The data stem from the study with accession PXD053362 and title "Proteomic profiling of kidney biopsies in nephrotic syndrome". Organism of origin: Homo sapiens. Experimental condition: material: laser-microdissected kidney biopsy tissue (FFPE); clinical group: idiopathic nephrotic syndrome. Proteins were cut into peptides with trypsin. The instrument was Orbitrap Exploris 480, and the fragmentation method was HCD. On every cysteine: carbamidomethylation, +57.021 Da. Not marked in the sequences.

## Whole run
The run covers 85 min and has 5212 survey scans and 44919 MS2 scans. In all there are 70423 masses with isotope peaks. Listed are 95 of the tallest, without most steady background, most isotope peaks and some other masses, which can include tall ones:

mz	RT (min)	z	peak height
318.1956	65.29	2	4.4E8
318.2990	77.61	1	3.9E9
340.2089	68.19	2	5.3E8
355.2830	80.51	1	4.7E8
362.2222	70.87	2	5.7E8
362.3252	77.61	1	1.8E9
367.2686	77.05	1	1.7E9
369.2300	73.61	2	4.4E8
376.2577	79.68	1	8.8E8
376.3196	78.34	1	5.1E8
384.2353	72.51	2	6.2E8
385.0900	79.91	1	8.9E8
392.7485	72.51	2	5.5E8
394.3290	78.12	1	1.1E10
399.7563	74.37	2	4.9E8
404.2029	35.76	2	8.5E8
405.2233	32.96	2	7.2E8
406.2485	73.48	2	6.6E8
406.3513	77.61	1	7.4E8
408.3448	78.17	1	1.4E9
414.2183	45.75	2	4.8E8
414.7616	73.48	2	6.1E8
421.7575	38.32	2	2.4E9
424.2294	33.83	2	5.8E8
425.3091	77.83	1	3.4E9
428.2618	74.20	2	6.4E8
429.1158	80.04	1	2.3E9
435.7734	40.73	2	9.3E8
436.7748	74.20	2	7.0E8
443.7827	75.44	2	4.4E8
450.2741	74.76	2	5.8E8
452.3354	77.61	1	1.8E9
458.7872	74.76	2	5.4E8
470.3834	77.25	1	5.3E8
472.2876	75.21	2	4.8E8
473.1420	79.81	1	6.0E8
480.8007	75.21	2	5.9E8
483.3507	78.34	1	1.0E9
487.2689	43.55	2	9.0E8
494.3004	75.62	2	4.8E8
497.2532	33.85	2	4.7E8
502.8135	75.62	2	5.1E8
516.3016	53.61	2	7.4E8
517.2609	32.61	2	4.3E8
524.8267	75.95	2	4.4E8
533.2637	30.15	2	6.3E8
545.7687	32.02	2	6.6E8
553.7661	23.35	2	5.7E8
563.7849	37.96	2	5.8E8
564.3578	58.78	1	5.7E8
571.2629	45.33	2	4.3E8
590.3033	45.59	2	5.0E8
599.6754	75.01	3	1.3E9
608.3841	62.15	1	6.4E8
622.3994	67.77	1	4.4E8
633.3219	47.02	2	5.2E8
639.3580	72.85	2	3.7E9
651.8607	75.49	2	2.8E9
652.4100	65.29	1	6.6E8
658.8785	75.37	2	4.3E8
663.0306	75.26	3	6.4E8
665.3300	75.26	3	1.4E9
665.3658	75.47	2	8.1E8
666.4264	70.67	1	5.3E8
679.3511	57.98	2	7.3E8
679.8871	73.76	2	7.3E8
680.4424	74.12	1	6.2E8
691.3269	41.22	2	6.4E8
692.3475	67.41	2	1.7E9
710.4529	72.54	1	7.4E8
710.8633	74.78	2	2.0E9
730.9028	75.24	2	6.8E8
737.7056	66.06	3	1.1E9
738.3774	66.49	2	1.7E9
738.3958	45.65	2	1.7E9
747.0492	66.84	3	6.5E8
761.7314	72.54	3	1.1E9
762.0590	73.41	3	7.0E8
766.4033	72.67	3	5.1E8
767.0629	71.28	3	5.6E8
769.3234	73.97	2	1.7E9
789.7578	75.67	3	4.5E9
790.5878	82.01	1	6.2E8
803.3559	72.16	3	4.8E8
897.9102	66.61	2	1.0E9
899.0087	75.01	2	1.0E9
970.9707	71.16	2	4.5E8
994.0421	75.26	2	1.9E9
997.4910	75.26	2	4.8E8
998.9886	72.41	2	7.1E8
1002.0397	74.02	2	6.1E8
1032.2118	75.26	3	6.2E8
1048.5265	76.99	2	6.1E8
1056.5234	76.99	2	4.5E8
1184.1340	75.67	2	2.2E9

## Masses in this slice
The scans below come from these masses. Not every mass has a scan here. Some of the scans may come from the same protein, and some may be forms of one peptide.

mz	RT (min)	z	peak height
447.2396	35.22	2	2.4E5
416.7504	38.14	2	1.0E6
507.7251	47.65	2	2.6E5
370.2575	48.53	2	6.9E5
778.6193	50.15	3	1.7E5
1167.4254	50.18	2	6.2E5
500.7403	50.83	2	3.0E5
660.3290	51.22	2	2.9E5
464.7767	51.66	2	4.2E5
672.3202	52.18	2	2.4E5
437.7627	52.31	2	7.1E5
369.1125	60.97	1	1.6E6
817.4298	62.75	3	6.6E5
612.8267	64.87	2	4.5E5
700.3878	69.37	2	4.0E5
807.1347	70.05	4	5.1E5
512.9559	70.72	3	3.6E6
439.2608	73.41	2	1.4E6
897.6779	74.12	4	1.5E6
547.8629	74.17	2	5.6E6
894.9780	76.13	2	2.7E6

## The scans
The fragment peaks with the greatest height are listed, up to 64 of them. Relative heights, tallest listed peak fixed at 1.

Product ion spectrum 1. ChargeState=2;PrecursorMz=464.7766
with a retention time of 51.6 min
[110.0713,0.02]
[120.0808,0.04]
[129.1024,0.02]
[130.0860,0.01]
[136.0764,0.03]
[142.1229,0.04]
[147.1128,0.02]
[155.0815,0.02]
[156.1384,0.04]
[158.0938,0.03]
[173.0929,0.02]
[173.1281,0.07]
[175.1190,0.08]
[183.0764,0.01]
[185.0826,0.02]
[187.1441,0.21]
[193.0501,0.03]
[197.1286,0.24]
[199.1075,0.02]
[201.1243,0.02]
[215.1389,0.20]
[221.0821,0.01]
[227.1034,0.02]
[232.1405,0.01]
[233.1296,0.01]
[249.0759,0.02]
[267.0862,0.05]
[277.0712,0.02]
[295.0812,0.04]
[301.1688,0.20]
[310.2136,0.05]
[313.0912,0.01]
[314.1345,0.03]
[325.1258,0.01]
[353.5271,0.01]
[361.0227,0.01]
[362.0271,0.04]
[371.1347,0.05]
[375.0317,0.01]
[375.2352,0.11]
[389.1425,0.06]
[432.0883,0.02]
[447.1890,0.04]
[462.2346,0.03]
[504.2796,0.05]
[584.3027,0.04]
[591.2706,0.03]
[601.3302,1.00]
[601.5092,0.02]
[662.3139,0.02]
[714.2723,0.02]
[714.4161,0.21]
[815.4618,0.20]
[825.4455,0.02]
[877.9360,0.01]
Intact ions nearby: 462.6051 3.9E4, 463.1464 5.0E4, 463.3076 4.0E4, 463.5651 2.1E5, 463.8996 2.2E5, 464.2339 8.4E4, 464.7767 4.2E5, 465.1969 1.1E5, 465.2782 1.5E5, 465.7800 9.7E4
Assigned peaks:
ion	m/z
y1-NH3	158.09
SL-CO internal	173.13
y1	175.12
a2	187.14
b2-H2O	197.13
PE-CO internal	199.11
SL internal	201.12
b2	215.14
PE internal	227.10
y5^2+	301.17
b3-H2O	310.21
PES internal	314.13
y3	375.24
y4	504.28
y5-NH3	584.30
y5	601.33
y6	714.42
y7	815.46
Proposed sequence: ITIPESLR (confidence 99%)

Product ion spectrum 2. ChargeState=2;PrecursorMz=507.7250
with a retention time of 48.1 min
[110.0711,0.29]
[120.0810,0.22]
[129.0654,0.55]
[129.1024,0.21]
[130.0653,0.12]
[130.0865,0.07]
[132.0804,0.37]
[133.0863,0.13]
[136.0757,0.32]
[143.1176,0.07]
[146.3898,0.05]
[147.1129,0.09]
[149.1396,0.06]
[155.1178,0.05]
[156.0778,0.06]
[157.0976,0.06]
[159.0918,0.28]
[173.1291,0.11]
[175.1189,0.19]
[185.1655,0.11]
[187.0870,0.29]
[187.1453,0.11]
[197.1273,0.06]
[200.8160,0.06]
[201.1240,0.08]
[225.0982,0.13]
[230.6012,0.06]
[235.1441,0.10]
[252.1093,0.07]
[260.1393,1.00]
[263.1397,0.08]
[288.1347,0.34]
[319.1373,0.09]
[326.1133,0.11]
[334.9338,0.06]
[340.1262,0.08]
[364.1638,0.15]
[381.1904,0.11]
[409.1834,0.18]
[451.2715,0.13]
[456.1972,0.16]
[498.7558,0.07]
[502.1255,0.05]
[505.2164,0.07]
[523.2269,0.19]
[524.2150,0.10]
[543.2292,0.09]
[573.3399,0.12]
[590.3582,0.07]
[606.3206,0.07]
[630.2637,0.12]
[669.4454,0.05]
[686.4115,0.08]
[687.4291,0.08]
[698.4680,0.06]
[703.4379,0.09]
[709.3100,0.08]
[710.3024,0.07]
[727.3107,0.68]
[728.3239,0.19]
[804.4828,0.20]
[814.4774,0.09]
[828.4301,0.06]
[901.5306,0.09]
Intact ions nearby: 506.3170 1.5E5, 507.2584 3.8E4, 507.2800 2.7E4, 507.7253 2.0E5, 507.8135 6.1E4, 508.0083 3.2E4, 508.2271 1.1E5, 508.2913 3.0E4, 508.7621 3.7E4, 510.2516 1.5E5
Assigned peaks:
ion	m/z
imm(H)	110.07
imm(W)	159.09
y1-H2O	187.09
a2	260.14
b2	288.13
y2	319.14
y6^2+	364.16
PSSH internal	409.18
y3	456.20
PSSHN internal	523.23
y4	543.23
y5	630.26
y6-H2O	709.31
y6-NH3	710.30
y6	727.31
Proposed sequence: TWPSSHNW (confidence 98%)

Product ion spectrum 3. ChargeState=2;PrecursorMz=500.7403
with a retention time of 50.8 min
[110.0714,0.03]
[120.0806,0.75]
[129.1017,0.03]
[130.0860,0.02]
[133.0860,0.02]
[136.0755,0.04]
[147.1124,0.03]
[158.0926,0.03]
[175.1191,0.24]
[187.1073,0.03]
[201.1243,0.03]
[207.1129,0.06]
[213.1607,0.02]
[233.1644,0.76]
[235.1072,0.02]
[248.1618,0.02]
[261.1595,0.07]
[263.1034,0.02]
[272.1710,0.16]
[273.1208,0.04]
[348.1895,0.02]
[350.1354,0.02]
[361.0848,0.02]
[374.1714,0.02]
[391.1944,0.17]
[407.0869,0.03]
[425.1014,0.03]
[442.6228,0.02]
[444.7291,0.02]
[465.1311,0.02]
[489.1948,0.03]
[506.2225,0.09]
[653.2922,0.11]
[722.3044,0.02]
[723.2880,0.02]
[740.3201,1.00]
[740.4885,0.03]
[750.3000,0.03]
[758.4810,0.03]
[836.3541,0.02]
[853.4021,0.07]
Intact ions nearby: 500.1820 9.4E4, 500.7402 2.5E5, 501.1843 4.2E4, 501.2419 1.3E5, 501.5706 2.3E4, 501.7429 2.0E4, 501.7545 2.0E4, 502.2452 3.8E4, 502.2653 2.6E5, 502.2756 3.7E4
Assigned peaks:
ion	m/z
imm(F)	120.08
y1-NH3	158.09
y1	175.12
IS internal	201.12
SF-CO internal	207.11
a2	233.16
SF internal	235.11
b2	261.16
FD internal	263.10
y2-NH3	273.12
b3	348.19
SFD internal	350.14
y3-NH3	374.17
y3	391.19
y4-NH3	489.19
y4	506.22
y5	653.29
y6-H2O	722.30
y6-NH3	723.29
y6	740.32
y7	853.40
Proposed sequence: FISFDTDR (confidence 99%)

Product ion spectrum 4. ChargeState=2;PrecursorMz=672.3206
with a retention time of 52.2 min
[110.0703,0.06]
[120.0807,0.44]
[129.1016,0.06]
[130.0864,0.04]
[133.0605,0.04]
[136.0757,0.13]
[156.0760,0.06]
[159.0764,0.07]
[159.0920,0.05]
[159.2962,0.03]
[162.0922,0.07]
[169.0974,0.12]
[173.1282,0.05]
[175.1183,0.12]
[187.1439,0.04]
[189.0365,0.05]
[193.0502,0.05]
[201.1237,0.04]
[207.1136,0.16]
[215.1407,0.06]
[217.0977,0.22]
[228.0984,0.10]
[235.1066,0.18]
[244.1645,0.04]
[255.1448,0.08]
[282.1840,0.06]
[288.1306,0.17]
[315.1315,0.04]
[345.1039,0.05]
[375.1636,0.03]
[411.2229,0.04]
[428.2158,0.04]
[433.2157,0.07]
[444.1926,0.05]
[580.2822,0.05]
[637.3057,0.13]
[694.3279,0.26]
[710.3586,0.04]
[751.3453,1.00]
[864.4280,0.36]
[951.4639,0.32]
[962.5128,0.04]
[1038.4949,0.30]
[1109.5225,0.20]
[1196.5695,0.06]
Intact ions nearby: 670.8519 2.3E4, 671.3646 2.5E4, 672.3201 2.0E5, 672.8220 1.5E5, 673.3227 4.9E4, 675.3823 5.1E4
Assigned peaks:
ion	m/z
imm(F)	120.08
SA internal	159.08
SL-CO internal	173.13
y1	175.12
SL internal	201.12
a2	207.11
b2-H2O	217.10
b2	235.11
b3-H2O	288.13
b4-H2O	375.16
y5	433.22
y6	580.28
y7	637.31
y8	694.33
y9	751.35
y10	864.43
y11	951.46
y12	1038.49
y13	1109.52
y14	1196.57
Proposed sequence: FSASSLGGGFGGGSR (confidence 99%)

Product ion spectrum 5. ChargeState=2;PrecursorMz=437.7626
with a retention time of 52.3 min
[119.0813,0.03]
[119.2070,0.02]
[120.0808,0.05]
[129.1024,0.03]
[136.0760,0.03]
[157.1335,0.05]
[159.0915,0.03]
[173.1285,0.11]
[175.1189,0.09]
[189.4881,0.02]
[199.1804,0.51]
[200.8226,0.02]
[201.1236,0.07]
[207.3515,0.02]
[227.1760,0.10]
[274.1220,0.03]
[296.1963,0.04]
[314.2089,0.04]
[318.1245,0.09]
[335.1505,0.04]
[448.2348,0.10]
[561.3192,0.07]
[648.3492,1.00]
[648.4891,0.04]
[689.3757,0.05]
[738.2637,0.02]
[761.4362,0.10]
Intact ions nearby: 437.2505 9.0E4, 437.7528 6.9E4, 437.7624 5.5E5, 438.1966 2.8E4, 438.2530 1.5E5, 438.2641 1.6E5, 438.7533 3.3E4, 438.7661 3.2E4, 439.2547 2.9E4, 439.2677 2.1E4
Assigned peaks:
ion	m/z
IS-CO internal	173.13
y1	175.12
a2	199.18
IS internal	201.12
b2	227.18
IC internal	274.12
b3-H2O	296.20
b3	314.21
y2-NH3	318.12
y2	335.15
y3	448.23
y4	561.32
y5	648.35
y6	761.44
Proposed sequence: LISLICR (confidence 99%)

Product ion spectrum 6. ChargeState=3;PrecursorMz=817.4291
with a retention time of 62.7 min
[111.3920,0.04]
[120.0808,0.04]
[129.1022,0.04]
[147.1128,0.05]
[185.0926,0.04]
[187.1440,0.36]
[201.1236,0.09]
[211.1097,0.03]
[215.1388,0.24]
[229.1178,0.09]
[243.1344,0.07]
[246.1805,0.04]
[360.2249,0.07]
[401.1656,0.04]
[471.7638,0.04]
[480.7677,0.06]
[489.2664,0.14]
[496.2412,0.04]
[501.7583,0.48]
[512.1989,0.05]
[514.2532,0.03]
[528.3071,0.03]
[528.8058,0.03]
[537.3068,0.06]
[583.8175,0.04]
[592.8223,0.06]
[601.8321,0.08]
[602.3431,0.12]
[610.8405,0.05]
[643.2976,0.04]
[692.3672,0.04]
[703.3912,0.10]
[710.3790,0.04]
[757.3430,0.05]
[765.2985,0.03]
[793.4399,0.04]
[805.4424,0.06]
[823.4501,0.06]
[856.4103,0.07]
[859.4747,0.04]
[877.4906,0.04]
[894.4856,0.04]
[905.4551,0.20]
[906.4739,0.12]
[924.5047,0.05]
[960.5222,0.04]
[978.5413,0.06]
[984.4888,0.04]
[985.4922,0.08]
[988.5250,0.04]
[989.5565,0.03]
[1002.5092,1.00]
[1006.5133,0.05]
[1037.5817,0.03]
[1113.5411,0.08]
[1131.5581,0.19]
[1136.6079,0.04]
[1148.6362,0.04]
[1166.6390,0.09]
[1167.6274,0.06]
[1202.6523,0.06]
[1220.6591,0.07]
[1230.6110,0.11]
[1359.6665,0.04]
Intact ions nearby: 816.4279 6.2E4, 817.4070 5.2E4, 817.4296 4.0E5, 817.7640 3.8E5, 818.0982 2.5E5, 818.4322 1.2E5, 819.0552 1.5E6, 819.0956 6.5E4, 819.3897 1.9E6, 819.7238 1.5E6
Assigned peaks:
ion	m/z
y1-H2O	129.10
y1	147.11
PS internal	185.09
a2	187.14
EV-CO internal	201.12
EV-H2O internal	211.11
b2	215.14
EV internal	229.12
LE internal	243.13
y2	246.18
y3	360.22
PSDT internal	401.17
b8-H2O^2+	480.77
y4	489.27
y9^2+	501.76
PSDTI internal	514.25
b9-H2O^2+	537.31
b10-H2O^2+	601.83
y5	602.34
b10^2+	610.84
PSDTIE internal	643.30
y6	703.39
b7-H2O	859.47
b7	877.49
y8	905.46
b8-H2O	960.52
b8	978.54
y9-H2O	984.49
y9-NH3	985.49
y9	1002.51
y10-H2O	1113.54
y10	1131.56
b10-H2O	1202.65
b10	1220.66
y11	1230.61
y12	1359.67
Proposed sequence: TLTGK[Hex]TITLEVEPSDTIENVK (confidence 85%)

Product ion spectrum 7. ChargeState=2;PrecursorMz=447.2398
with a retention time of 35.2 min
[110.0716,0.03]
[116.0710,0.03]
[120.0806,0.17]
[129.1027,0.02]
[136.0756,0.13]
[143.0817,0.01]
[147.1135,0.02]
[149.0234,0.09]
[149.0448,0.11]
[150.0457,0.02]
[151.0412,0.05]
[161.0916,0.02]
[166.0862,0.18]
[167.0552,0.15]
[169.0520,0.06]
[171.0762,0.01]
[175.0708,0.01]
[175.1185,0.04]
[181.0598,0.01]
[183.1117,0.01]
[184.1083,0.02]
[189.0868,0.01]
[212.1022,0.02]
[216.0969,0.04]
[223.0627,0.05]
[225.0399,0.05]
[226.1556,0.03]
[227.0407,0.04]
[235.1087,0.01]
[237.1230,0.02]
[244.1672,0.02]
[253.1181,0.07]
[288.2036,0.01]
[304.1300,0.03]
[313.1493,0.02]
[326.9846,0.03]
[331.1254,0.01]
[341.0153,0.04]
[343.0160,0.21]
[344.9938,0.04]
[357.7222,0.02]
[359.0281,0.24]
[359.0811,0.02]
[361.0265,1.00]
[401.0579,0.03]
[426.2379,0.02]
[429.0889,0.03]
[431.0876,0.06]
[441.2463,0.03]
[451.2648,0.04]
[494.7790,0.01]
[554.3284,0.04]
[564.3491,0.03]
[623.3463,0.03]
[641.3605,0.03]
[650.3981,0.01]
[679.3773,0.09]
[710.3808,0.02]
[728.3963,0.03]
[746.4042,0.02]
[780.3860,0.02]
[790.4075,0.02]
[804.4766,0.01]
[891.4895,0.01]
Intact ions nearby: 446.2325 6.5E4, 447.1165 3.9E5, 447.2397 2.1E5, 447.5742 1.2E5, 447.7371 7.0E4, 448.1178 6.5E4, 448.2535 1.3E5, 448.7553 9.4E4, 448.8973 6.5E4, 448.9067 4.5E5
Assigned peaks:
ion	m/z
imm(F)	120.08
y1	166.09
b2	226.16
y2-H2O	235.11
y2	253.12
b4	441.25
b5	554.33
b6-H2O	623.35
b6	641.36
b7-H2O	710.38
b7	728.40
Proposed sequence: KPSQLSSF (confidence 98%)

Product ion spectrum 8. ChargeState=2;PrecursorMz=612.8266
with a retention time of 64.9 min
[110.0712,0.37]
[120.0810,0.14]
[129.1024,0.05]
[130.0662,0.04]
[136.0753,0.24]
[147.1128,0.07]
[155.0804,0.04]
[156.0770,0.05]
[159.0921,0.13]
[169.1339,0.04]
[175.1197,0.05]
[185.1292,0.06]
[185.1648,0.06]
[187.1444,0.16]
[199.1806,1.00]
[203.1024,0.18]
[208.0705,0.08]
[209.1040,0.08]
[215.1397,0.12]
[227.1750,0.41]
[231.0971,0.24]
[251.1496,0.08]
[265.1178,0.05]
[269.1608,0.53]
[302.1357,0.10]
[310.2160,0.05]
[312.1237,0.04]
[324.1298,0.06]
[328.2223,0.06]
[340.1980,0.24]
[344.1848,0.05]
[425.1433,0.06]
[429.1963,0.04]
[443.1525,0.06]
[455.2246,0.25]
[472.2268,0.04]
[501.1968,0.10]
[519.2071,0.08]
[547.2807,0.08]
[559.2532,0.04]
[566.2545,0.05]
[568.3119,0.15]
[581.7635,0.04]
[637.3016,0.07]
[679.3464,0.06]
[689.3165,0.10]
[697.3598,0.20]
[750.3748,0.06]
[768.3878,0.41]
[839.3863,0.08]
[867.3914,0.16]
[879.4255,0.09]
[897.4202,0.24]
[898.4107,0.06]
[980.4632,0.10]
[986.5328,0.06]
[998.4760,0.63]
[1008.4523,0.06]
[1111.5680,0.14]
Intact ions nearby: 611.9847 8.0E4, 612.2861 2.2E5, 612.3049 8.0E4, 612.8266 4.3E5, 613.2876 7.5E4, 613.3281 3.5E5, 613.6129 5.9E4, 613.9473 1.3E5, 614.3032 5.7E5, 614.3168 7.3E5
Assigned peaks:
ion	m/z
imm(H)	110.07
LT-CO internal	187.14
a2	199.18
TE-CO internal	203.10
AH internal	209.10
LT internal	215.14
b2	227.18
TE internal	231.10
y2-H2O	251.15
y2	269.16
TEA internal	302.14
b3-H2O	310.22
DAH internal	324.13
b3	328.22
y3	340.20
AEID internal	429.20
y4	455.22
b10^2+	547.28
y5	568.31
y6-H2O	679.35
y6	697.36
y7-H2O	750.37
y7	768.39
y8-H2O	879.43
y8	897.42
y9-H2O	980.46
y9	998.48
y10	1111.57
Proposed sequence: ILTEAEIDAHL (confidence 99%)

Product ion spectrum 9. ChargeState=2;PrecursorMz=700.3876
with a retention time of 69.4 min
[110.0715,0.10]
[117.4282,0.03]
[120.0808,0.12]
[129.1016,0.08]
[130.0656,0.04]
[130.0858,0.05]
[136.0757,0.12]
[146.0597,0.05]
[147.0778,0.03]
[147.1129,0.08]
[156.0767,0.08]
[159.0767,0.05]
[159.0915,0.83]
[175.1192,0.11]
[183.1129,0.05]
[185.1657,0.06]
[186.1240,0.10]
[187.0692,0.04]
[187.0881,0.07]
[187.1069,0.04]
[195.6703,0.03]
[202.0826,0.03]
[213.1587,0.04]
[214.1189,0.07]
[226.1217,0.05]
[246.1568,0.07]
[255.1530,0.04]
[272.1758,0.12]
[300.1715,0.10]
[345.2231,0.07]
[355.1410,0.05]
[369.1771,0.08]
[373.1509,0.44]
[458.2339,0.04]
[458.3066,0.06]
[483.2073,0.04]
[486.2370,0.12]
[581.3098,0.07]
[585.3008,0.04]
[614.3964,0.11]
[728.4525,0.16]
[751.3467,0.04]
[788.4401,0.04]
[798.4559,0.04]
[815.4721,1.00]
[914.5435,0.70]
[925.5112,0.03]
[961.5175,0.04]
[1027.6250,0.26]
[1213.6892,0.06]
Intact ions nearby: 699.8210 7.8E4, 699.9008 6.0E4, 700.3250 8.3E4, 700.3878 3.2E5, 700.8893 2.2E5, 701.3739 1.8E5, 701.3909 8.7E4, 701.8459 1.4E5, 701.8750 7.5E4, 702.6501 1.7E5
Assigned peaks:
ion	m/z
a2	159.08
imm(W)	159.09
y1	175.12
LV-CO internal	185.17
b2	187.07
VS internal	187.11
SN internal	202.08
LV internal	213.16
y2	246.16
WL-CO internal	272.18
WL internal	300.17
y3	345.22
b3-H2O	355.14
b3	373.15
y4	458.31
b4	486.24
b5	585.30
y6	614.40
y7	728.45
y8-NH3	798.46
y8	815.47
y9	914.54
y10	1027.63
y11	1213.69
Proposed sequence: GEWLVSNGVLVAR (confidence 99%)

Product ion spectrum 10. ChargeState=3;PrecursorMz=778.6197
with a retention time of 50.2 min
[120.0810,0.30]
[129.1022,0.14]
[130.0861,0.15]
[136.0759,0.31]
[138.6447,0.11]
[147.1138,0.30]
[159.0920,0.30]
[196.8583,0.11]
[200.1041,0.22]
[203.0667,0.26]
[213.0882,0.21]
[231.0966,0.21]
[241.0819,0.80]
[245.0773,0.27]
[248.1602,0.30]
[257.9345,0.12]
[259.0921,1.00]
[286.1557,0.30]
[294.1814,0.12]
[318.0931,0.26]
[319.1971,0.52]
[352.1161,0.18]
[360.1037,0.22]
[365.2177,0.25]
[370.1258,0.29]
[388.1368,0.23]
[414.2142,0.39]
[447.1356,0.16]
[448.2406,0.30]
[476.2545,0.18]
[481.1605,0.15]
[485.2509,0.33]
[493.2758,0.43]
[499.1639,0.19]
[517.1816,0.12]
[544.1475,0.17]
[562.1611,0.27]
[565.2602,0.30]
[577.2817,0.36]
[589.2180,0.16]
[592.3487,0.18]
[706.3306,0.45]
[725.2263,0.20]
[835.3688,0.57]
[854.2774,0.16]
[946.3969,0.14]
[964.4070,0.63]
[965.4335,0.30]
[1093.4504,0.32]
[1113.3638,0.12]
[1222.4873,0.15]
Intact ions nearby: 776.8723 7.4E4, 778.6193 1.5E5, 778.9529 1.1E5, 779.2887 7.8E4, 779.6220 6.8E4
Assigned peaks:
ion	m/z
y1-H2O	129.10
y1-NH3	130.09
imm(Y)	136.08
y1	147.11
b2	203.07
EE-CO internal	231.10
EE-H2O internal	241.08
DE internal	245.08
y2	248.16
EE internal	259.09
b3	318.09
y3	319.20
DDE internal	360.10
EEE-H2O internal	370.13
EEE internal	388.14
b4	447.14
y4	448.24
b5-H2O	544.15
b5	562.16
y5	577.28
y6	706.33
b6	725.23
y7	835.37
b7	854.28
y8-H2O	946.40
y8	964.41
y9	1093.45
y10	1222.49
Proposed sequence: SDDEDYEEEEEEEEEEATK (confidence 99%)

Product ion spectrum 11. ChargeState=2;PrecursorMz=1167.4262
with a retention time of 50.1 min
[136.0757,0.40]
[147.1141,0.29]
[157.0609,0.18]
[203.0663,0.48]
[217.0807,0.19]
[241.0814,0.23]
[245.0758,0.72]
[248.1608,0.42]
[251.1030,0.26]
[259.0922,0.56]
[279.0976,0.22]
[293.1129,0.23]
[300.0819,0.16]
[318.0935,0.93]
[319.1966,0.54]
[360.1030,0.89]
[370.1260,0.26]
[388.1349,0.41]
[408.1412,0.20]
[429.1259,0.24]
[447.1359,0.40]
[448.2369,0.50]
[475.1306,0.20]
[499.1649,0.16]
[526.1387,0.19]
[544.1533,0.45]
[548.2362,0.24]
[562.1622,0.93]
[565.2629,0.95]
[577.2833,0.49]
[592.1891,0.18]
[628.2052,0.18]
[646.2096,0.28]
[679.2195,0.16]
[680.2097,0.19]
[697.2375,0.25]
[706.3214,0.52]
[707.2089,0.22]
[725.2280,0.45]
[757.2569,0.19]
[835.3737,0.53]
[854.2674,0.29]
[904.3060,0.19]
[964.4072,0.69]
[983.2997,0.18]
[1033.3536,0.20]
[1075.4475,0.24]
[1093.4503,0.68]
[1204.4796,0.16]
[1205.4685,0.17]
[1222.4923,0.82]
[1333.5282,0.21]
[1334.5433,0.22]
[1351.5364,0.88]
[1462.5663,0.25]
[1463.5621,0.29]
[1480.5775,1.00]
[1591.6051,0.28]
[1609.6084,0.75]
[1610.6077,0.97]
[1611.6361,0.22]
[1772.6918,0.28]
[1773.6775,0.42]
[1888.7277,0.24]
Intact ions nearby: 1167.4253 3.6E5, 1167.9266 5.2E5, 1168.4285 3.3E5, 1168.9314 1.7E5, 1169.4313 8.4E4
The same neutral mass as scan 10, in a different charge state and at about the same time. The peaks in common include that scan's y3, y4, y5, y6, y7, y8, y9 and y10.
Assigned peaks:
ion	m/z
imm(Y)	136.08
y1	147.11
b2	203.07
DE-CO internal	217.08
EE-H2O internal	241.08
DE internal	245.08
y2	248.16
DY-CO internal	251.10
EE internal	259.09
DY internal	279.10
YE internal	293.11
b3-H2O	300.08
b3	318.09
y3	319.20
DDE internal	360.10
EEE-H2O internal	370.13
EEE internal	388.13
EDY internal	408.14
b4-H2O	429.13
b4	447.14
y4	448.24
DDED internal	475.13
b5-H2O	544.15
b5	562.16
y5	577.28
y6	706.32
b6-H2O	707.21
b6	725.23
y7	835.37
b7	854.27
y8	964.41
b8	983.30
y9-H2O	1075.45
y9	1093.45
y10-H2O	1204.48
y10-NH3	1205.47
y10	1222.49
y11-H2O	1333.53
y11	1351.54
y12-H2O	1462.57
y12-NH3	1463.56
y12	1480.58
y13-H2O	1591.61
y13	1609.61
y13 13C	1610.61
y14	1772.69
Proposed sequence: SDDEDYEEEEEEEEEEATK (confidence 99%)

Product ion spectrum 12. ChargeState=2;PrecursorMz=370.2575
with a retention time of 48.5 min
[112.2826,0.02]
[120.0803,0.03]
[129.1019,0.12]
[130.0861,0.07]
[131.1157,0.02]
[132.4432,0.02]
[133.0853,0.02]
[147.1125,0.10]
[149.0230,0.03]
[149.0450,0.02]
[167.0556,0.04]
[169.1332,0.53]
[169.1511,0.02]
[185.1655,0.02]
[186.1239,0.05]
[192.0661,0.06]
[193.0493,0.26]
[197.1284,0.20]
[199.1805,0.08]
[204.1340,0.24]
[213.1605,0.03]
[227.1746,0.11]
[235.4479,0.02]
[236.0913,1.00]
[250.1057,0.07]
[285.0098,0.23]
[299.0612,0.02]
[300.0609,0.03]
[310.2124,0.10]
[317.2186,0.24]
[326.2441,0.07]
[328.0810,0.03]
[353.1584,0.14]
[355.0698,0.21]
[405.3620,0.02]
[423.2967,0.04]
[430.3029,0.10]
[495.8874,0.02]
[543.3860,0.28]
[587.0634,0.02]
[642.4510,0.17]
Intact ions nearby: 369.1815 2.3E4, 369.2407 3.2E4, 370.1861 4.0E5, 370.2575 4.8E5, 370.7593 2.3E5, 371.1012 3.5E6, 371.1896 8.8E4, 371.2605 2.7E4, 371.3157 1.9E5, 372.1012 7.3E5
Assigned peaks:
ion	m/z
y1-H2O	129.10
y1-NH3	130.09
y1	147.11
a2	169.13
VL-CO internal	185.17
y2-H2O	186.12
b2	197.13
LL-CO internal	199.18
y2	204.13
VL internal	213.16
LL internal	227.17
b3	310.21
y3	317.22
VLL internal	326.24
b4	423.30
y4	430.30
y5	543.39
y6	642.45
Proposed sequence: PVLLLGK (confidence 99%)

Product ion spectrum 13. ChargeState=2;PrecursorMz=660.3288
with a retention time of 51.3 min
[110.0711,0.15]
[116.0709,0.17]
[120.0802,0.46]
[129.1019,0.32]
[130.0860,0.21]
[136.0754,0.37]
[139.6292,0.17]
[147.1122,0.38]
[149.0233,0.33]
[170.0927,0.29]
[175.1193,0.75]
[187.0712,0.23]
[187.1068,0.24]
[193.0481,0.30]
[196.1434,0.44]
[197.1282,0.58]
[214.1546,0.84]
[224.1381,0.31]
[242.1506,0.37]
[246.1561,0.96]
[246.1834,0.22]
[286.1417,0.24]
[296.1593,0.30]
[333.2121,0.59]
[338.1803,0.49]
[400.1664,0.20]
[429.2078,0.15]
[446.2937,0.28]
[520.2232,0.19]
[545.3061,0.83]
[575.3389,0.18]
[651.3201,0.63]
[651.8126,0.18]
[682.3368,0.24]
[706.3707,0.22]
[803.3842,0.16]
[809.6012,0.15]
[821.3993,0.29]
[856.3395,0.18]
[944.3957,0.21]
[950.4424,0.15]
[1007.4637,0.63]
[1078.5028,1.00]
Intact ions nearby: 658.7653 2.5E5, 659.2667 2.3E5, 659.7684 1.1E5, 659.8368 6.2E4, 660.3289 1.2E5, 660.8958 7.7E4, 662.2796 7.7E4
Assigned peaks:
ion	m/z
y1-H2O	129.10
y1-NH3	130.09
y1	147.11
GE internal	187.07
SV internal	187.11
a2	214.15
b2-H2O	224.14
b2	242.15
y2	246.18
b3-NH3	296.16
y3	333.21
y4	446.29
y5	575.34
precursor-H2O^2+	651.32
precursor-NH3^2+	651.81
y6	706.37
y7-H2O	803.38
y7	821.40
b8-H2O	856.34
y8	950.44
y9	1007.46
y10	1078.50
Proposed sequence: QLAGEDMEISVK (confidence 99%)

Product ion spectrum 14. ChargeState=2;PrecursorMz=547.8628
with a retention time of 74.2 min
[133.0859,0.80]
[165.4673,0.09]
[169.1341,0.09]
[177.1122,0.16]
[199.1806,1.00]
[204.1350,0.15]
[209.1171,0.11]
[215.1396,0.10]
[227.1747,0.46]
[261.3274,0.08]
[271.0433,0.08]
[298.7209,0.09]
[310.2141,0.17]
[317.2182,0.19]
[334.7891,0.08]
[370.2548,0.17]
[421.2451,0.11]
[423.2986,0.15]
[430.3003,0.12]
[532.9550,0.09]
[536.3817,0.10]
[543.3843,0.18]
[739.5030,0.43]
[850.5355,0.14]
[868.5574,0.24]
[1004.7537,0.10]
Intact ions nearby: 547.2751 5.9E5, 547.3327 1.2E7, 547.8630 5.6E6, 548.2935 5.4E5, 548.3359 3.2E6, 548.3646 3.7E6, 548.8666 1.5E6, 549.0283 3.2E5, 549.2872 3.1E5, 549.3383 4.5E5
Relative to scan 12, the neutral mass is about 355.21 Da heavier. The peaks in common include scan 12's y2, y3, y4 and y5.
Assigned peaks:
ion	m/z
a2	199.18
y2	204.14
b2	227.17
PVL internal	310.21
y3	317.22
y7^2+	370.25
PVLL internal	423.30
y4	430.30
PVLLL internal	536.38
y5	543.38
y7	739.50
y8-H2O	850.54
y8	868.56
Proposed sequence: LLEPVLLLGK (confidence 99%)

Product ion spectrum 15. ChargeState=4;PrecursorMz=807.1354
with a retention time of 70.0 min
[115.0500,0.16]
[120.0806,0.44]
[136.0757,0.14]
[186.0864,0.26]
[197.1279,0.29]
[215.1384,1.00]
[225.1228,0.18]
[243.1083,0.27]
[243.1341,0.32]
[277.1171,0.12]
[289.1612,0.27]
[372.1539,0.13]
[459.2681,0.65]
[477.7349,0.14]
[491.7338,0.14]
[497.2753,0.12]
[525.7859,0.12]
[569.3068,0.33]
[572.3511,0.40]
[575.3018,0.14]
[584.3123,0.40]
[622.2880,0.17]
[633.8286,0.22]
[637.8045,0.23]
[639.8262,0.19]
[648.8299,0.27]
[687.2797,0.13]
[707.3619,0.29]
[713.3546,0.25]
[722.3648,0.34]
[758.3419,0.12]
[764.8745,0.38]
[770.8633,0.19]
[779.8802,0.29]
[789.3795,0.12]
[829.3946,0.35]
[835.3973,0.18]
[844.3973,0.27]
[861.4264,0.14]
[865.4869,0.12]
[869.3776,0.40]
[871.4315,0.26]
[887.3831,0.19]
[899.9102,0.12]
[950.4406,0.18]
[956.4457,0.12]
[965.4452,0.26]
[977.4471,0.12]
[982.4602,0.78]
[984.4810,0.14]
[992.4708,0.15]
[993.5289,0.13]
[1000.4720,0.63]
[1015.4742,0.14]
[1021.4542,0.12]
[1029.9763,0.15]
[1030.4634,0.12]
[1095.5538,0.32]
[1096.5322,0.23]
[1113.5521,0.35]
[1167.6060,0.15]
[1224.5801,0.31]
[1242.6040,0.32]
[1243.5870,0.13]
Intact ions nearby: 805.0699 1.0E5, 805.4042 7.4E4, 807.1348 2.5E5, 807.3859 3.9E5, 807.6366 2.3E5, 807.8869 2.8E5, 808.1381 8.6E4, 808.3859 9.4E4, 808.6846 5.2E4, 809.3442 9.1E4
Assigned peaks:
ion	m/z
GG internal	115.05
imm(F)	120.08
imm(Y)	136.08
GQ internal	186.09
a2	215.14
b2-H2O	225.12
GGQ internal	243.11
b2	243.13
FE internal	277.12
y3	289.16
EGGQ internal	372.15
y5	459.27
b8-H2O^2+	491.73
y6	572.35
b7-H2O	869.38
b7	887.38
b8-H2O	982.46
y19^2+	992.47
b8	1000.47
b9-H2O	1095.55
b9-NH3	1096.53
b9	1113.55
b10-H2O	1224.58
b10	1242.60
Proposed sequence: EIETYHNLLEGGQEDFESSGAGK[Hex]IGLGGR (confidence 40%)

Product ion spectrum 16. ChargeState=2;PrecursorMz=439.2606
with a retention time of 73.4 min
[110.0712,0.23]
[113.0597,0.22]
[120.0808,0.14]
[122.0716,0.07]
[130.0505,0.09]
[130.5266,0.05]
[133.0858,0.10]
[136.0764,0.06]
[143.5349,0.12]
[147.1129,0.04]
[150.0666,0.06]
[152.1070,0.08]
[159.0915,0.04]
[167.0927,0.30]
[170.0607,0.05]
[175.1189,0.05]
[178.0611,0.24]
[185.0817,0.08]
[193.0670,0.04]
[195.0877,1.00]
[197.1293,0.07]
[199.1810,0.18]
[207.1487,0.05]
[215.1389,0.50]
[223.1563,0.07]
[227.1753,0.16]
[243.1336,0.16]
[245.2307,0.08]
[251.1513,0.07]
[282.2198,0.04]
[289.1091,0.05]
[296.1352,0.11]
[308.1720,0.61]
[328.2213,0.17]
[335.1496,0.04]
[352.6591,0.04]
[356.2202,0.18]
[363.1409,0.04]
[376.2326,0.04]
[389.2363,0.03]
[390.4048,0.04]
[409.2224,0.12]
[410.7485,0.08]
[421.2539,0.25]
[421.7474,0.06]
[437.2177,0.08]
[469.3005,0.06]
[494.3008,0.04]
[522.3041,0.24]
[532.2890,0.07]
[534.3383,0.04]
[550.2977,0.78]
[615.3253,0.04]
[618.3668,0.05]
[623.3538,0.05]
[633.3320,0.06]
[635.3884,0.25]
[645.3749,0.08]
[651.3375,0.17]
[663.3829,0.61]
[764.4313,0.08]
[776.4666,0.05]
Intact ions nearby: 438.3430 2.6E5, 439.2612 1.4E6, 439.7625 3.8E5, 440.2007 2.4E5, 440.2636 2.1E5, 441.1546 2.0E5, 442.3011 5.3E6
Assigned peaks:
ion	m/z
imm(F)	120.08
y1	175.12
a2	215.14
b2	243.13
a3	328.22
b3	356.22
y3	421.25
y4	522.30
y5-NH3	618.37
y5	635.39
Proposed sequence: ELITVFR (confidence 80%)

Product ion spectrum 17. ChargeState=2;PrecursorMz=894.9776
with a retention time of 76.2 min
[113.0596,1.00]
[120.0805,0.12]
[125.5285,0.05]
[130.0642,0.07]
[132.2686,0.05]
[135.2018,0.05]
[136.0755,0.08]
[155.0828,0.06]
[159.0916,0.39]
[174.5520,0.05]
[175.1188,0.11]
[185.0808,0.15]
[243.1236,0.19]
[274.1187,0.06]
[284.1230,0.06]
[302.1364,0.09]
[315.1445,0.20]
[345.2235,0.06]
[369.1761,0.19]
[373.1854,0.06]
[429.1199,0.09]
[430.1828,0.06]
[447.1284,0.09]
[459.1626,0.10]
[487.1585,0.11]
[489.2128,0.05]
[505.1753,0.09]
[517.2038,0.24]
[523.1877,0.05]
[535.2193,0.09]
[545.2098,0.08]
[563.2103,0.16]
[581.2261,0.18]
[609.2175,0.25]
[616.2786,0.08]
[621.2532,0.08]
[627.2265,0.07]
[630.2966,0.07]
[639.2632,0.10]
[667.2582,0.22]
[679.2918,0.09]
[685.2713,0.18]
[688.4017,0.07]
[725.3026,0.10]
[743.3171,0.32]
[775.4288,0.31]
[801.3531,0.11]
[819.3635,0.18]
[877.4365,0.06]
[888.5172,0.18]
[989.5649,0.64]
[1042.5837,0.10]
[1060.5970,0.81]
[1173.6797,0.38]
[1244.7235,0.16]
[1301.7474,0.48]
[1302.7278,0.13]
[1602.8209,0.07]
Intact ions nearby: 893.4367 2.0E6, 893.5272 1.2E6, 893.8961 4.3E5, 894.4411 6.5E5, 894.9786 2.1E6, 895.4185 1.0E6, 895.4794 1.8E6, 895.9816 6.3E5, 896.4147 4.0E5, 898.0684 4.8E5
Assigned peaks:
ion	m/z
imm(W)	159.09
y1	175.12
b3-H2O	284.12
b3	302.14
WGA internal	315.14
y3	345.22
b6	616.28
y6	688.40
y7	775.43
y8	888.52
y9	989.56
y10-H2O	1042.58
y10	1060.60
y11	1173.68
y12	1244.72
y13	1301.75
y15	1602.82
Proposed sequence: VSDWGALATISTLEAVR (confidence 99%)

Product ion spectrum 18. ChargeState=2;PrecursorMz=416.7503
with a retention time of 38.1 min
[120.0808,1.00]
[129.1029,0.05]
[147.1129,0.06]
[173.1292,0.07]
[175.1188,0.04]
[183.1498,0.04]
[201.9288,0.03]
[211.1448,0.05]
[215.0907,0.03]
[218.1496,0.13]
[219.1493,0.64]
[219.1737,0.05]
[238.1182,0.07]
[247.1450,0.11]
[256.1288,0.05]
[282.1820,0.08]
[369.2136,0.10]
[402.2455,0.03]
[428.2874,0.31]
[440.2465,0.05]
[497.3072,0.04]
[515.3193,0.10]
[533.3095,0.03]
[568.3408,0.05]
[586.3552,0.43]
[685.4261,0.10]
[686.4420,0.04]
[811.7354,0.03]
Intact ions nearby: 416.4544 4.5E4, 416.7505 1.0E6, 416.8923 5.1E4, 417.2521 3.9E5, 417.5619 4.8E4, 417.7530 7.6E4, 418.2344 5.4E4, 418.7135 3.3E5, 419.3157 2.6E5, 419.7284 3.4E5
Assigned peaks:
ion	m/z
imm(F)	120.08
y1-H2O	129.10
y1	147.11
PL-CO internal	183.15
PL internal	211.14
y2	218.15
a2	219.15
ASP-H2O internal	238.12
b2	247.15
ASP internal	256.13
PLA internal	282.18
ASPL internal	369.21
y4	428.29
y5-H2O	497.31
y5	515.32
y6-H2O	568.34
y6	586.36
y7	685.43
Proposed sequence: FVASPLAK (confidence 99%)

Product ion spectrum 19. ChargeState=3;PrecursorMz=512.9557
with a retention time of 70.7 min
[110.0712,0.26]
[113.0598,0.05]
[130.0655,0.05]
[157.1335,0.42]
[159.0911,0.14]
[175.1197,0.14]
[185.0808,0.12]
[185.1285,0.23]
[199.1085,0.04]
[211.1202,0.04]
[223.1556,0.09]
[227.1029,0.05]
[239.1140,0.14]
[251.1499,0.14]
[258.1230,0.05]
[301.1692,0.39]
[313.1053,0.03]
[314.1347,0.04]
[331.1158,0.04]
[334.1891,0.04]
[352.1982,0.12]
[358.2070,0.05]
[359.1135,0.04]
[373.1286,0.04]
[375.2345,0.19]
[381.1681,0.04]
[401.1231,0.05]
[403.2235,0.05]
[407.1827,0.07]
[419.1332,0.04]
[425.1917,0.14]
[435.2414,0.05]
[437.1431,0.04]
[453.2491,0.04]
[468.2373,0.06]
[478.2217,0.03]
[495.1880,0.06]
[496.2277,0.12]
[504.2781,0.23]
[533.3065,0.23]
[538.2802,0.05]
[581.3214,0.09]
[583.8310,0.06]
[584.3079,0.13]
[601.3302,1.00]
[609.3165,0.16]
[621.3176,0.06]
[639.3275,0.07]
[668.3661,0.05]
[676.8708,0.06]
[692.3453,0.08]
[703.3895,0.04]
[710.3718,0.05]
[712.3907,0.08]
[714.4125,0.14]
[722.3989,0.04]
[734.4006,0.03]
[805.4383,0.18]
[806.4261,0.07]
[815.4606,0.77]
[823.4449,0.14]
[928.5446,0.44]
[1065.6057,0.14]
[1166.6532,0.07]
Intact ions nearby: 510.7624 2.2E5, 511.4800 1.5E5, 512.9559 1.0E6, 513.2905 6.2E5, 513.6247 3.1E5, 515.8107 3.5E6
Relative to scan 1, this peptide measures about 608.31 Da heavier. Shared peaks include scan 1's y1, y3, y4, y5, y5^2+, y6 and y7. Moved by the same mass: that scan's b2 to 823.44 (b7 here).
Assigned peaks:
ion	m/z
imm(H)	110.07
a2	157.13
imm(W)	159.09
y1	175.12
b2	185.13
PE-CO internal	199.11
TH-CO internal	211.12
HI-CO internal	223.16
PE internal	227.10
TH internal	239.11
HI internal	251.15
AW internal	258.12
y5^2+	301.17
PES internal	314.13
THI-H2O internal	334.19
THI internal	352.20
y3-NH3	358.21
y3	375.23
b7-H2O^2+	403.22
WTH-H2O internal	407.18
WTH internal	425.19
THIT internal	453.25
AWTH internal	496.23
y4	504.28
y9^2+	533.31
WTHI internal	538.28
a5	581.32
y10^2+	583.83
y5-NH3	584.31
y5	601.33
b5	609.32
y11^2+	676.87
y12-H2O^2+	703.39
y12^2+	712.39
y6	714.41
b6	722.40
b7-H2O	805.44
y7	815.46
b7	823.44
y8	928.54
y9	1065.61
y10	1166.65
Proposed sequence: IAWTHITIPESLR (confidence 99%)

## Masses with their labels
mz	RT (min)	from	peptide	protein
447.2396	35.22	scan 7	KPSQLSSF	GM2A
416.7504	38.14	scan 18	FVASPLAK	CERS3
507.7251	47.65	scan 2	TWPSSHNW	CREG1
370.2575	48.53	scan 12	PVLLLGK	RPS16 (or a close relative)
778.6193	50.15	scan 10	SDDEDYEEEEEEEEEEATK	CERS3
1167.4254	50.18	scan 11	SDDEDYEEEEEEEEEEATK	CERS3
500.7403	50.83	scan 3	FISFDTDR	SRI
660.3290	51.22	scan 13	QLAGEDMEISVK	CAPN1
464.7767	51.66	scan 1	ITIPESLR	TOLLIP
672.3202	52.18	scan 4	FSASSLGGGFGGGSR	KRT9 (or a close relative), a contaminant
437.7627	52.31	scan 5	LISLICR	PODXL
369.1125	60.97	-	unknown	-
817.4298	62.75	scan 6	TLTGK[Hex]TITLEVEPSDTIENVK	RPS27A (or a close relative)
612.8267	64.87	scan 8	ILTEAEIDAHL	PSMA6
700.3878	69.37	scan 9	GEWLVSNGVLVAR	PLA2G4B
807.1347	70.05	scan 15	EIETYHNLLEGGQEDFESSGAGK[Hex]IGLGGR (only a guess)	KRT9 (or a close relative), a contaminant, if the peptide is right
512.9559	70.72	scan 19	IAWTHITIPESLR	TOLLIP
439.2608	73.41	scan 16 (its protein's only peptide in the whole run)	ELITVFR (uncertain)	TRPM3, if the peptide is right (rests on one peptide)
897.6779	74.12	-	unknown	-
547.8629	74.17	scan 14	LLEPVLLLGK	RPS16
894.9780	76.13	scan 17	VSDWGALATISTLEAVR	CREG1

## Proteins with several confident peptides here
- Scans 1 and 19: 2 peptides of Toll-interacting protein (TOLLIP, Q9H0E2). These scans cover residues 131-143 of its 274 residues.
- Scans 2 and 17: 2 peptides of Protein CREG1 (CREG1, O75629). These scans cover residues 65-81 and 180-187 of its 220 residues.
- Scans 10, 11 and 18: 2 peptides of Ceramide synthase 3 (CERS3, Q8IU89). These scans cover residues 59-66 and 340-358 of its 383 residues.
- Scans 12 and 14: 2 peptides of Small ribosomal subunit protein uS9 (RPS16, P62249). These scans cover residues 51-60 of its 146 residues. 1 of the peptides could also come from a close relative.